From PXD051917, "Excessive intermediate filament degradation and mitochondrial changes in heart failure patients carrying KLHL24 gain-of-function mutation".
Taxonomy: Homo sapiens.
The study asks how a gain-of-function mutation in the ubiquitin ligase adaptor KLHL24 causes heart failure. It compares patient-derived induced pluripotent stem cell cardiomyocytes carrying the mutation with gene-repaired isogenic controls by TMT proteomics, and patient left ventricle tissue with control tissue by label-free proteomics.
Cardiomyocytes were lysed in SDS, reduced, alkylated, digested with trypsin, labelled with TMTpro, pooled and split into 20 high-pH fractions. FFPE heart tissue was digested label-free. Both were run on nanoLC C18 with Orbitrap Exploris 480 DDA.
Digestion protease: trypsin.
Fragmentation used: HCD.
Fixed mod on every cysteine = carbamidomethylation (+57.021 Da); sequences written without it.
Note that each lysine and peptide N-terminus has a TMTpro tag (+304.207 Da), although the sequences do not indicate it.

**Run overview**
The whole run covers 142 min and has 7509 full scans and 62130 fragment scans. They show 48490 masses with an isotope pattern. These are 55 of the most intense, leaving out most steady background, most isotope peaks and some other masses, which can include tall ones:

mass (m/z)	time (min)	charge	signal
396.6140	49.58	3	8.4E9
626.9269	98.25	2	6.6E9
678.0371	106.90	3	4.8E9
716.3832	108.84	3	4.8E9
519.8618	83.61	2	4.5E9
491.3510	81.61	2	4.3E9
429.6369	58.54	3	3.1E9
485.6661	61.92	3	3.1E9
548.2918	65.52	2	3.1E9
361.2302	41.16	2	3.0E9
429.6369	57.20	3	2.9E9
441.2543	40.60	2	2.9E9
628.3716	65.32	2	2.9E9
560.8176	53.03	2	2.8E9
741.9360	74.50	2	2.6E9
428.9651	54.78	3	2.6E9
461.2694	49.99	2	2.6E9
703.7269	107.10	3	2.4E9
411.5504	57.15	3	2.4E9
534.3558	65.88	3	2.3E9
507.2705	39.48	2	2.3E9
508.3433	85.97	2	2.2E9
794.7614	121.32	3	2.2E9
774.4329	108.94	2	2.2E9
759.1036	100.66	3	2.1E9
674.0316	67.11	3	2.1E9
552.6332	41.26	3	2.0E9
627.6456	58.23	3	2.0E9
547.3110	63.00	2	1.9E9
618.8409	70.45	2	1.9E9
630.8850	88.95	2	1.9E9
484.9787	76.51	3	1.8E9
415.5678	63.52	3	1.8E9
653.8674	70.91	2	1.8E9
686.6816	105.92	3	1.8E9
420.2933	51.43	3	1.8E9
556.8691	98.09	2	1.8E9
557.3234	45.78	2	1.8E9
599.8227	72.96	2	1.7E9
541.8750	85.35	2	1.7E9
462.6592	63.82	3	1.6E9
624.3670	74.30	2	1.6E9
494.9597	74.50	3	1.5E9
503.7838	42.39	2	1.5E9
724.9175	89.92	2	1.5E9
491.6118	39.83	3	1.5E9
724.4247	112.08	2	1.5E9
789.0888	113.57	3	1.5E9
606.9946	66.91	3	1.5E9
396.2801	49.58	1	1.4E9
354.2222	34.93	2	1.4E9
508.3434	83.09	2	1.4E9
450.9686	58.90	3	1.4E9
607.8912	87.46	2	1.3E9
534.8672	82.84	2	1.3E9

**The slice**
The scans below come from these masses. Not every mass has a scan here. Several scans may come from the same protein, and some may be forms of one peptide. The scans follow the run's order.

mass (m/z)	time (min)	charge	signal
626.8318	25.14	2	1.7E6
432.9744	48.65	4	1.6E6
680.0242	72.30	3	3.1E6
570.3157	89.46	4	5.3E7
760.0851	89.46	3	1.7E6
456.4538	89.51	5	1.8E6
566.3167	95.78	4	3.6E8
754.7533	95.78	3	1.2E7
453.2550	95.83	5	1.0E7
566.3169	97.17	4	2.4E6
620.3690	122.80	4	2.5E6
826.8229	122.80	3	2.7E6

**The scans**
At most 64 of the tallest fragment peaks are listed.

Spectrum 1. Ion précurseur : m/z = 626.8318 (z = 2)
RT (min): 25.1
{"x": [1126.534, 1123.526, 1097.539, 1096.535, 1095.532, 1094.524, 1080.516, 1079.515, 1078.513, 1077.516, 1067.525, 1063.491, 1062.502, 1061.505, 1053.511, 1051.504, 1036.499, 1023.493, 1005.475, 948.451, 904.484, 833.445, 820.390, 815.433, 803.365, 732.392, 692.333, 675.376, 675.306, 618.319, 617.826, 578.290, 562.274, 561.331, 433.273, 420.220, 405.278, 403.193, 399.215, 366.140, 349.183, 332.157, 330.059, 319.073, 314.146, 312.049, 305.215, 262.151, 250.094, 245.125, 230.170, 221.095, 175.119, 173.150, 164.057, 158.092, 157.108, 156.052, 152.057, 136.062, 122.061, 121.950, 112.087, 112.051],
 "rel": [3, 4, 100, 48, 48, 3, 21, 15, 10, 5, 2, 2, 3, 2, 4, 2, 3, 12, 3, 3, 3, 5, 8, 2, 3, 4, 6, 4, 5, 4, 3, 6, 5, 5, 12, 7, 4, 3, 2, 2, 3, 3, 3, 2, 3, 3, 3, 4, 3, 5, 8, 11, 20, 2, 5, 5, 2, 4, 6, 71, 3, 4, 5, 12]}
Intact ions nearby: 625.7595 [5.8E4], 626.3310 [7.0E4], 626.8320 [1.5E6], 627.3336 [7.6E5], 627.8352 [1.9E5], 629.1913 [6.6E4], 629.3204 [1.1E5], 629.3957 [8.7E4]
Fragment matches:
175.119,y1+
262.151,y2+
349.183,y3+
420.220,y4+
578.290,y6+
692.333,y7+
820.390,y8+
433.273,b1+
561.331,b2+
675.376,b3+
732.392,b4+
833.445,b5+
904.484,b6+
157.108,y1-H2O+
158.092,y1-NH3+
245.125,y2-NH3+
332.157,y3-NH3+
403.193,y4-NH3+
675.306,y7-NH3+
803.365,y8-NH3+
815.433,b5-H2O+
405.278,a1+
617.826,p-H2O++
618.319,p-NH3++
112.087,imm. R-NH3
305.215,whole tag
Proposed peptides:
#1 QQNGTASSR: confident, 99%
Protein: G-patch domain and KOW motifs-containing protein (GPKOW, Q92917)

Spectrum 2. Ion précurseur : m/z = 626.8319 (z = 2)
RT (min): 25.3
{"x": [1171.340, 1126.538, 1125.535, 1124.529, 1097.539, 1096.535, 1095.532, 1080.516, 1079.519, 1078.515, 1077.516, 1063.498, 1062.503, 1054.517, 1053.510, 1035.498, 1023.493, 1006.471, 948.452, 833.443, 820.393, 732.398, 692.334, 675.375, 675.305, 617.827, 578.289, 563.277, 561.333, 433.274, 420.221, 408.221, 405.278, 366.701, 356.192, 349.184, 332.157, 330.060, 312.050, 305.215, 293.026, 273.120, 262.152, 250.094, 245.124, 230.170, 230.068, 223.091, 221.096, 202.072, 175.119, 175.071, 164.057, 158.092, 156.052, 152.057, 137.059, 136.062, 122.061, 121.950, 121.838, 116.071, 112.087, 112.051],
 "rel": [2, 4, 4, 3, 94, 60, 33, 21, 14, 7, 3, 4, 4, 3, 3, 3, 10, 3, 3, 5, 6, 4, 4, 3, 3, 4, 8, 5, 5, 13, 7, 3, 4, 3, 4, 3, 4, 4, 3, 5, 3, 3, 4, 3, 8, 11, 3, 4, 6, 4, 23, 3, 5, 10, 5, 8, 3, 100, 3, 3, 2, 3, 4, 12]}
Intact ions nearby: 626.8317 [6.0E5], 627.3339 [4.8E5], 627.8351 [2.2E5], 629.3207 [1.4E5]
The same precursor as scan 1 and at about the same time. Shared peaks include scan 1's b5+, y1+, y2+, y3+, y4+, y6+, y7+ and y8+.
Fragment matches:
175.119,y1+
262.152,y2+
349.184,y3+
420.221,y4+
578.289,y6+
692.334,y7+
820.393,y8+
433.274,b1+
561.333,b2+
675.375,b3+
732.398,b4+
833.443,b5+
158.092,y1-NH3+
245.124,y2-NH3+
332.157,y3-NH3+
675.305,y7-NH3+
405.278,a1+
617.827,p-H2O++
112.087,imm. R-NH3
305.215,whole tag
Proposed peptides:
#1 QQNGTASSR: confident, 99%
Protein: G-patch domain and KOW motifs-containing protein (GPKOW, Q92917)

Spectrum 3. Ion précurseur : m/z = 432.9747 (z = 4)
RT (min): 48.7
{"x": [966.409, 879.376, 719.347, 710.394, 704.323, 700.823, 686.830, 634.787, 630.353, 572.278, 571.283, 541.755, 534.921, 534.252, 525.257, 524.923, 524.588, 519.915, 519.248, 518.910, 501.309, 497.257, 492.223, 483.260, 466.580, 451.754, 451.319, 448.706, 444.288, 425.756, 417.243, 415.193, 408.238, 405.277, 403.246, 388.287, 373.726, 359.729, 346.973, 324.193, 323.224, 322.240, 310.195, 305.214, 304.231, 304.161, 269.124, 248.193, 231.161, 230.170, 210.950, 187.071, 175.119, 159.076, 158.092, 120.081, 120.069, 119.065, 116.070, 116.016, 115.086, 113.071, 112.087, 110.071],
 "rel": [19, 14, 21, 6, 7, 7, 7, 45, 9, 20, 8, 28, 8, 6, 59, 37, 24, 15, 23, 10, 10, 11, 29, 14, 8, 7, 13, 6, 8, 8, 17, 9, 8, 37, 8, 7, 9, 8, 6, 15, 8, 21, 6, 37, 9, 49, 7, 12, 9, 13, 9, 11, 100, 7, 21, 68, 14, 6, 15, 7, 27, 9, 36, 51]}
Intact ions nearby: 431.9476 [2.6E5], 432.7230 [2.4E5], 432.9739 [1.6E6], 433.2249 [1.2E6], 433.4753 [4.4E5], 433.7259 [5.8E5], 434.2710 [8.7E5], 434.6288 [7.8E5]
Fragment matches:
175.119,y1+
304.161,y2+
448.706,y6++
492.223,y7++
541.755,y8++
634.787,y10++
231.161,b1++
324.193,b3++
373.726,b4++
417.243,b5++
497.257,b6++
158.092,y1-NH3+
415.193,y3-H2O+
572.278,y4-NH3+
719.347,y5-NH3+
879.376,y6-NH3+
966.409,y7-NH3+
501.309,b2-NH3+
630.353,b3-NH3+
408.238,b5-H2O++
159.076,internal GE-CO
187.071,internal GE
112.087,imm. R-NH3
120.081,imm. F
305.214,whole tag
Proposed peptides:
#1 RGEVSCFREER: confident, 99%
Protein: Myotonin-protein kinase (DMPK, Q09013)

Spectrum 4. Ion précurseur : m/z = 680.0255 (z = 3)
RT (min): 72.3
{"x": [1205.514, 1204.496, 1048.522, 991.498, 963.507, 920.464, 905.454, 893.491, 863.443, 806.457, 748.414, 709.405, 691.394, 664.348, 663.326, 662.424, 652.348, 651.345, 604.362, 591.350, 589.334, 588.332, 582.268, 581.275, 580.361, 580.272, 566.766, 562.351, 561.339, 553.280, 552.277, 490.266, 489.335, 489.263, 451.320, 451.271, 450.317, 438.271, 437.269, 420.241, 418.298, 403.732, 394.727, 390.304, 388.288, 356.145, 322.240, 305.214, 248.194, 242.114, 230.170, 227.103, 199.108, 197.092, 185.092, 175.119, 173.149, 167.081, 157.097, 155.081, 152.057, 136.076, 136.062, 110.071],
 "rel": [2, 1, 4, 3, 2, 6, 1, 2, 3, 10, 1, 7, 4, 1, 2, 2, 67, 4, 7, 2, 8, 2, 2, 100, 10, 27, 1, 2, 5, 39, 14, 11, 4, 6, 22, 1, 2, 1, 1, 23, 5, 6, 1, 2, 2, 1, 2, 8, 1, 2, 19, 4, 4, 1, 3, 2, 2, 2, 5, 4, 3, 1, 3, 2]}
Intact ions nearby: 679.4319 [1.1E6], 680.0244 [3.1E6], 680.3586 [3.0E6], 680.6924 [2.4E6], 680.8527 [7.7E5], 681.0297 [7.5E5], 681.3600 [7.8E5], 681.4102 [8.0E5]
Fragment matches:
451.320,y1+
580.361,y2+
709.405,y3+
806.457,y4+
403.732,y4++
893.491,y5+
418.298,b1+
489.335,b2+
604.362,b3+
691.394,b4+
748.414,b5+
863.443,b6+
920.464,b7+
991.498,b8+
1048.522,b9+
562.351,y2-H2O+
394.727,y4-H2O++
390.304,a1+
963.507,a8+
305.214,whole tag
Proposed peptides:
#1 LADSGDGAGPSPEEK: confident, 99%
Protein: G-patch domain and KOW motifs-containing protein (GPKOW, Q92917)

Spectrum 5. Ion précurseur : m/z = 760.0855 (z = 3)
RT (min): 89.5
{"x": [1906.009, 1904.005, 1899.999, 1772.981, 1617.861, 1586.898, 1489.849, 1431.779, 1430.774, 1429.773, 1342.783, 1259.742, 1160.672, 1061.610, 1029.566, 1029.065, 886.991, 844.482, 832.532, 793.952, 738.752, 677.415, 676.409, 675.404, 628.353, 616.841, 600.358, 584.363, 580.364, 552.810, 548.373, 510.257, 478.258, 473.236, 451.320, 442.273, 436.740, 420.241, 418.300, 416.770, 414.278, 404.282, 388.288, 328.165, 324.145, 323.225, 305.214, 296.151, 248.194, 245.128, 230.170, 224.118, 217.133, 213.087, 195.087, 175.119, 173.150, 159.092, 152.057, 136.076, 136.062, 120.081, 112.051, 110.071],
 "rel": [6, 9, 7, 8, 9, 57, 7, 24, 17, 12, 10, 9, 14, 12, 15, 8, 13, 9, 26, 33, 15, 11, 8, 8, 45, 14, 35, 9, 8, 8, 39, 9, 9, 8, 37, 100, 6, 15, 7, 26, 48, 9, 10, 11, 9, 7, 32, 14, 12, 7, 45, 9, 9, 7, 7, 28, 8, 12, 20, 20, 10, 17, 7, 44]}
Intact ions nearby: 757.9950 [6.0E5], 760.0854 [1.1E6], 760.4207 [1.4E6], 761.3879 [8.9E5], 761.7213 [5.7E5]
Fragment matches:
451.320,y1+
548.373,y2+
832.532,y5+
416.770,y5++
1061.610,y7+
1160.672,y8+
1259.742,y9+
442.273,b1+
628.353,b2+
436.740,b4++
510.257,b5++
1342.783,y10-CH4SO+
1489.849,y11-CH4SO+
1586.898,y12-CH4SO+
1772.981,y13-CH4SO+
414.278,a1+
600.358,a2+
738.752,p-CH4SO+++
217.133,internal PF-CO
245.128,internal PF
110.071,imm. H
120.081,imm. F
159.092,imm. W
305.214,whole tag
Proposed peptides:
#1 HWPFM[Oxidation]VVNDAGRPK: confident, 99%
Protein: Heat shock cognate 71 kDa protein (HSPA8, P11142)

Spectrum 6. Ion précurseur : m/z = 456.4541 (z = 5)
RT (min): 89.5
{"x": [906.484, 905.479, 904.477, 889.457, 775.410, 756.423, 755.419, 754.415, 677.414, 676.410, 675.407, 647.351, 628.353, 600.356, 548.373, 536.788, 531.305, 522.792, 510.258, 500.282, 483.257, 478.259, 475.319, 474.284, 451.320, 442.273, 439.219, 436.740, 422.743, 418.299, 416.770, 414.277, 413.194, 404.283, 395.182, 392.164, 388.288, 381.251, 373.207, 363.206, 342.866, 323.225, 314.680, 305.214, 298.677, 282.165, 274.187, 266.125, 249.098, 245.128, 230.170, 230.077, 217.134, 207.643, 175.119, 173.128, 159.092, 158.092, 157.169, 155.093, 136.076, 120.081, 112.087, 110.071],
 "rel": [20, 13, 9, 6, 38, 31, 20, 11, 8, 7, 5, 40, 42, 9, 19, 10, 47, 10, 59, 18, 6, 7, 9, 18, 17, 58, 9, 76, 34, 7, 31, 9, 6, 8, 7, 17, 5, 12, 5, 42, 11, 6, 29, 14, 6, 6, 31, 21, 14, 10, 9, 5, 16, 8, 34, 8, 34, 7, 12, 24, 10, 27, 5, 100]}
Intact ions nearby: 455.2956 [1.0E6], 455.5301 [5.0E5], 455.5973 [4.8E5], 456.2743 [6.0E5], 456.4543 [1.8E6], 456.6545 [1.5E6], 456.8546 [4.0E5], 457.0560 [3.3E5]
Same neutral mass as scan 5, in a different charge state and at about the same time. The peaks in common include scan 5's b1+, b2+, b4++, b5++, y1+, y2+ and y5++.
Fragment matches:
451.320,y1+
548.373,y2+
381.251,y4++
416.770,y5++
474.284,y6++
531.305,y7++
442.273,b1+
628.353,b2+
314.680,b2++
363.206,b3++
436.740,b4++
510.258,b5++
522.792,y7-NH3++
414.277,a1+
600.356,a2+
217.134,internal PF-CO
230.077,internal ND
245.128,internal PF
392.164,internal PFM[Oxidation]
110.071,imm. H
112.087,imm. R-NH3
120.081,imm. F
159.092,imm. W
305.214,whole tag
Proposed peptides:
#1 HWPFM[Oxidation]VVNDAGRPK: confident, 99%
Protein: Heat shock cognate 71 kDa protein (HSPA8, P11142)

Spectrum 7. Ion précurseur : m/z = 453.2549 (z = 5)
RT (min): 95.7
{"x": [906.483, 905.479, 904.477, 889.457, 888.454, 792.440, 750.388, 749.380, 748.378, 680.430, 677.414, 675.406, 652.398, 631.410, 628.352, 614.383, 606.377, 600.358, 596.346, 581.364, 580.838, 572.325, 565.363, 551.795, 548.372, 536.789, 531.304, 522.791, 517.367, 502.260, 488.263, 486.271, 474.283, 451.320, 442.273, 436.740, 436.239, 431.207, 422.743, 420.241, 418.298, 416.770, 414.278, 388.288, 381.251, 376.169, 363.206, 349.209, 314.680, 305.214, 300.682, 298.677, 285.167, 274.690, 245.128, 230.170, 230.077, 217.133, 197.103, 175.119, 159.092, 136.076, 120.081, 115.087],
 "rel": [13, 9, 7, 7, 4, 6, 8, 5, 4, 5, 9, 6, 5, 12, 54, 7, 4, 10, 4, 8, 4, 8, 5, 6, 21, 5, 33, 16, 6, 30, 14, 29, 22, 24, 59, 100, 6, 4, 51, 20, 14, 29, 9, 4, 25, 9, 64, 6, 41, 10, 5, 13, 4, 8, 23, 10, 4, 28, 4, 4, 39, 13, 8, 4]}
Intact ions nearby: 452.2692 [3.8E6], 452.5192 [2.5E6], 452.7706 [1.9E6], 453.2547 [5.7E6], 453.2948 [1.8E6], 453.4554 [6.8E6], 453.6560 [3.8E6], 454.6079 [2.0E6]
Compared with scan 6, the neutral mass is about 16.00 Da lighter. Shared peaks include that scan's b3++, b4++, y1+, y2+, y4++, y5++, y6++ and y7++. Moved by the same mass, divided by the ion's charge: that scan's b5++ to 502.260.
Fragment matches:
451.320,y1+
548.372,y2+
274.690,y2++
381.251,y4++
416.770,y5++
474.283,y6++
531.304,y7++
580.838,y8++
442.273,b1+
628.352,b2+
314.680,b2++
363.206,b3++
436.740,b4++
502.260,b5++
551.795,b6++
522.791,y7-NH3++
572.325,y8-NH3++
414.278,a1+
600.358,a2+
217.133,internal PF-CO
230.077,internal ND
245.128,internal PF
285.167,internal AGR
376.169,internal PFM
431.207,internal WPF
120.081,imm. F
159.092,imm. W
305.214,whole tag
Proposed peptides:
#1 HWPFMVVNDAGRPK: confident, 99%
Protein: Heat shock cognate 71 kDa protein (HSPA8, P11142)

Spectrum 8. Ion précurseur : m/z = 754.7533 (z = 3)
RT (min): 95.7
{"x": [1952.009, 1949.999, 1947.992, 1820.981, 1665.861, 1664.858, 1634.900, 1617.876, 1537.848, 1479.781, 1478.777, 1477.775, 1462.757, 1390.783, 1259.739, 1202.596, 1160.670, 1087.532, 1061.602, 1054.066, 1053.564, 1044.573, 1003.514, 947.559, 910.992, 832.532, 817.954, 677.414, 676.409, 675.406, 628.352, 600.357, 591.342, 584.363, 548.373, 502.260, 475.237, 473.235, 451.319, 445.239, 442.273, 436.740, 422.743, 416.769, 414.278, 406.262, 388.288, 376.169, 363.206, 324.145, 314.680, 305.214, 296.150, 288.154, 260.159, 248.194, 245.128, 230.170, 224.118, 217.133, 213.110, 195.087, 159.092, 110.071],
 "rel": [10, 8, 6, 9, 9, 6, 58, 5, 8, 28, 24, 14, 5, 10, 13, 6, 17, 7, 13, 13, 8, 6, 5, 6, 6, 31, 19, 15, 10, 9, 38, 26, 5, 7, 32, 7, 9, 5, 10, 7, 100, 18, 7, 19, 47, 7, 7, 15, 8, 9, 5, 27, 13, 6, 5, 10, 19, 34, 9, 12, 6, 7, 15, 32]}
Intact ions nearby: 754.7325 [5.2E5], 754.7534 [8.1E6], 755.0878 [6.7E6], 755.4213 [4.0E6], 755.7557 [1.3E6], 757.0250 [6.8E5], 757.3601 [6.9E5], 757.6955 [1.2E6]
The same neutral mass as scan 7, at another charge and at about the same time. The peaks in common include that scan's b2+, b2++, b3++, b4++, b5++, y1+, y2+ and y5++.
Fragment matches:
451.319,y1+
548.373,y2+
832.532,y5+
416.769,y5++
947.559,y6+
1061.602,y7+
1160.670,y8+
1259.739,y9+
1390.783,y10+
1537.848,y11+
1634.900,y12+
817.954,y12++
1820.981,y13+
910.992,y13++
442.273,b1+
628.352,b2+
314.680,b2++
363.206,b3++
436.740,b4++
1003.514,b5+
502.260,b5++
1044.573,y7-NH3+
1617.876,y12-NH3+
414.278,a1+
600.357,a2+
217.133,internal PF-CO
245.128,internal PF
376.169,internal PFM
475.237,internal PFMV
110.071,imm. H
159.092,imm. W
305.214,whole tag
Proposed peptides:
#1 HWPFMVVNDAGRPK: confident, 99%
Protein: Heat shock cognate 71 kDa protein (HSPA8, P11142)

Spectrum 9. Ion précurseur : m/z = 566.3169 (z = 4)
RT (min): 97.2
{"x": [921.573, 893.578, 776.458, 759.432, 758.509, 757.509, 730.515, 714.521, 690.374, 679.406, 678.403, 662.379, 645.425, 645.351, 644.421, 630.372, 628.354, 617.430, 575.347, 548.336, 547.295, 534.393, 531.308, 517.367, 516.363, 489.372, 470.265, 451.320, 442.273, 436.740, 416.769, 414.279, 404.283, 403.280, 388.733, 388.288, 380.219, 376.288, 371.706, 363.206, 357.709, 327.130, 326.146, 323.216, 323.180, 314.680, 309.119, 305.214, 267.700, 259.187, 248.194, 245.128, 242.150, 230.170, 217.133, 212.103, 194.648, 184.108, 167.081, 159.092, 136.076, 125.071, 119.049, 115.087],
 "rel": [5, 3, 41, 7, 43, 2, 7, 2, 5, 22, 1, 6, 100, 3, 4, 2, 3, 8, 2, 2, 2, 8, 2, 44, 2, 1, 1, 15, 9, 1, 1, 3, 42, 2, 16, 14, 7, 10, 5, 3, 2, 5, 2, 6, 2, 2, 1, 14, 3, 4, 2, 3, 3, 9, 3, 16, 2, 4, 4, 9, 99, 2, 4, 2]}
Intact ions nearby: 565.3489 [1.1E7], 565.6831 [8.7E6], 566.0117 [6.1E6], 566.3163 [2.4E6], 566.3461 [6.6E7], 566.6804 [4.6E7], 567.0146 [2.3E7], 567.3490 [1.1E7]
Same neutral mass as scan 7, in a different charge state. Recurring here: that scan's b1+, b2+, b2++, b3++, b4++, y1+, y5++ and y7++.
Fragment matches:
451.320,y1+
416.769,y5++
531.308,y7++
630.372,y9++
442.273,b1+
628.354,b2+
314.680,b2++
363.206,b3++
436.740,b4++
414.279,a1+
159.092,imm. W
305.214,whole tag
Proposed peptides:
#1 HWPFMVVNDAGRPK: probable, 90%
Protein: Heat shock cognate 71 kDa protein (HSPA8, P11142)
Another precursor seems to contribute: VLQLYPNNK/3 at m/z 566.35, with b2+ 517.367, b3+ 645.425, y3+ 679.406, b4+ 758.509, y4+ 776.458, b5+ 921.573

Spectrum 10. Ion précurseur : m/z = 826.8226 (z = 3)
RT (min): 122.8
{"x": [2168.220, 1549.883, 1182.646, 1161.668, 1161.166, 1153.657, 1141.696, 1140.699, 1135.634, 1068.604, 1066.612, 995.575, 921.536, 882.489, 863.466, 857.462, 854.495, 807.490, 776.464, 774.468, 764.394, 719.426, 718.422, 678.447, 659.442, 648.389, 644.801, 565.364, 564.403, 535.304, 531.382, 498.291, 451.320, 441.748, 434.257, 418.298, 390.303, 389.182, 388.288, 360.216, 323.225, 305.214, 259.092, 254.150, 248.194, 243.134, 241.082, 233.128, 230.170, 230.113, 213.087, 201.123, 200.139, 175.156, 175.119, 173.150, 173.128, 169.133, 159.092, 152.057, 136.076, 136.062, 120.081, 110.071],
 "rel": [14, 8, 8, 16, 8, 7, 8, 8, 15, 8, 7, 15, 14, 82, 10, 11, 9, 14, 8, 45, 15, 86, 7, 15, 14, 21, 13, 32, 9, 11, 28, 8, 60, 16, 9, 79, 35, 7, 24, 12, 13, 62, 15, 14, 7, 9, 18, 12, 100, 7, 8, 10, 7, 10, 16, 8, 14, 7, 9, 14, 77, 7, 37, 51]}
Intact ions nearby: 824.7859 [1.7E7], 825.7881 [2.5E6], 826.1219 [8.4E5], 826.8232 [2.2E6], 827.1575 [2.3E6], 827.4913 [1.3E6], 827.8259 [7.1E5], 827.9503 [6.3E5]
Fragment matches:
451.320,y1+
565.364,y2+
678.447,y3+
807.490,y4+
418.298,b1+
531.382,b2+
659.442,b3+
774.468,b4+
921.536,b5+
1068.604,b6+
1182.646,b7+
390.303,a1+
120.081,imm. F
305.214,whole tag
Proposed peptides:
#1 LLQDFFNGKELNK: confident, 99%
Protein: Heat shock cognate 71 kDa protein (HSPA8, P11142) (or a close relative)

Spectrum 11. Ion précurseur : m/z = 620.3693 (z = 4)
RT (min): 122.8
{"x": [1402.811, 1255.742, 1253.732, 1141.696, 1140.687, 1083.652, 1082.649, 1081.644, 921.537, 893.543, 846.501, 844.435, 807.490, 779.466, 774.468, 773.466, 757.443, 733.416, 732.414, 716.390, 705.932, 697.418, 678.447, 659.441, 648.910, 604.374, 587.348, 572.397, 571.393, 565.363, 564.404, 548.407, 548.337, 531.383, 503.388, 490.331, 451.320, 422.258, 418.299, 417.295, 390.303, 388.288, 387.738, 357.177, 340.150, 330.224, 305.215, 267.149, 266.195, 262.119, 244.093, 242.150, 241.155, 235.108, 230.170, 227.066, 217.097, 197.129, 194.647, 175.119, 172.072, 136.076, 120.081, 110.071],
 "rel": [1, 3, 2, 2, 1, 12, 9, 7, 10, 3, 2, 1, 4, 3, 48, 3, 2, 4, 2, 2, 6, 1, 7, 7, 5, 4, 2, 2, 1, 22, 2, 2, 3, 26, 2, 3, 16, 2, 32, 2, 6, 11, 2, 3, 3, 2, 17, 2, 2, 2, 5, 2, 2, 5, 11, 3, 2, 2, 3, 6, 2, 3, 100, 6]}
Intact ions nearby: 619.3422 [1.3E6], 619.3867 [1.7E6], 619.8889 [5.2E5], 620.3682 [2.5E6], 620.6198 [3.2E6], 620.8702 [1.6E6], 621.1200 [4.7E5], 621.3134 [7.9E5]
Same neutral mass as scan 10, at another charge and at about the same time. Recurring here: scan 10's b2+, b3+, b4+, b5+, y1+, y2+, y3+ and y4+.
Fragment matches:
451.320,y1+
565.363,y2+
678.447,y3+
807.490,y4+
648.910,y6++
705.932,y7++
779.466,y8++
418.299,b1+
531.383,b2+
659.441,b3+
774.468,b4+
921.537,b5+
548.337,y2-NH3+
697.418,y7-NH3++
757.443,b4-NH3+
390.303,a1+
503.388,a2+
893.543,a5+
172.072,internal NG
242.150,internal LQ
244.093,internal QD
262.119,internal FN
357.177,internal LQD
490.331,internal GK
604.374,internal NGK
733.416,internal NGKE
120.081,imm. F
305.215,whole tag
Proposed peptides:
#1 LLQDFFNGKELNK: confident, 99%
Protein: Heat shock cognate 71 kDa protein (HSPA8, P11142) (or a close relative)

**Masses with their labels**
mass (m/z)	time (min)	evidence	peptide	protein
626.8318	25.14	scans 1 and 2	QQNGTASSR	GPKOW
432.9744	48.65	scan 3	RGEVSCFREER	DMPK
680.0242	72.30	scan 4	LADSGDGAGPSPEEK	GPKOW
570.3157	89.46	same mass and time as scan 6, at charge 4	HWPFM[Oxidation]VVNDAGRPK	HSPA8
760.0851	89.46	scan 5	HWPFM[Oxidation]VVNDAGRPK	HSPA8
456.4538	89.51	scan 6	HWPFM[Oxidation]VVNDAGRPK	HSPA8
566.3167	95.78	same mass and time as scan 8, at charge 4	HWPFMVVNDAGRPK	HSPA8
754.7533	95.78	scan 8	HWPFMVVNDAGRPK	HSPA8
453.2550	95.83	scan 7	HWPFMVVNDAGRPK	HSPA8
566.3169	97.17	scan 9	HWPFMVVNDAGRPK	HSPA8
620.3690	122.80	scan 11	LLQDFFNGKELNK	HSPA8 (or a close relative)
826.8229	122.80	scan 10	LLQDFFNGKELNK	HSPA8 (or a close relative)

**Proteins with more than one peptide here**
- Scans 1, 2 and 4: 2 peptides of G-patch domain and KOW motifs-containing protein (GPKOW, Q92917). These scans cover residues 32-46 and 306-314 of its 476 residues.
- Scans 5, 6, 7, 8, 9, 10 and 11: 2 peptides of Heat shock cognate 71 kDa protein (HSPA8, P11142). These scans cover residues 89-102 and 349-361 of its 646 residues. 1 of the peptides could also come from a close relative.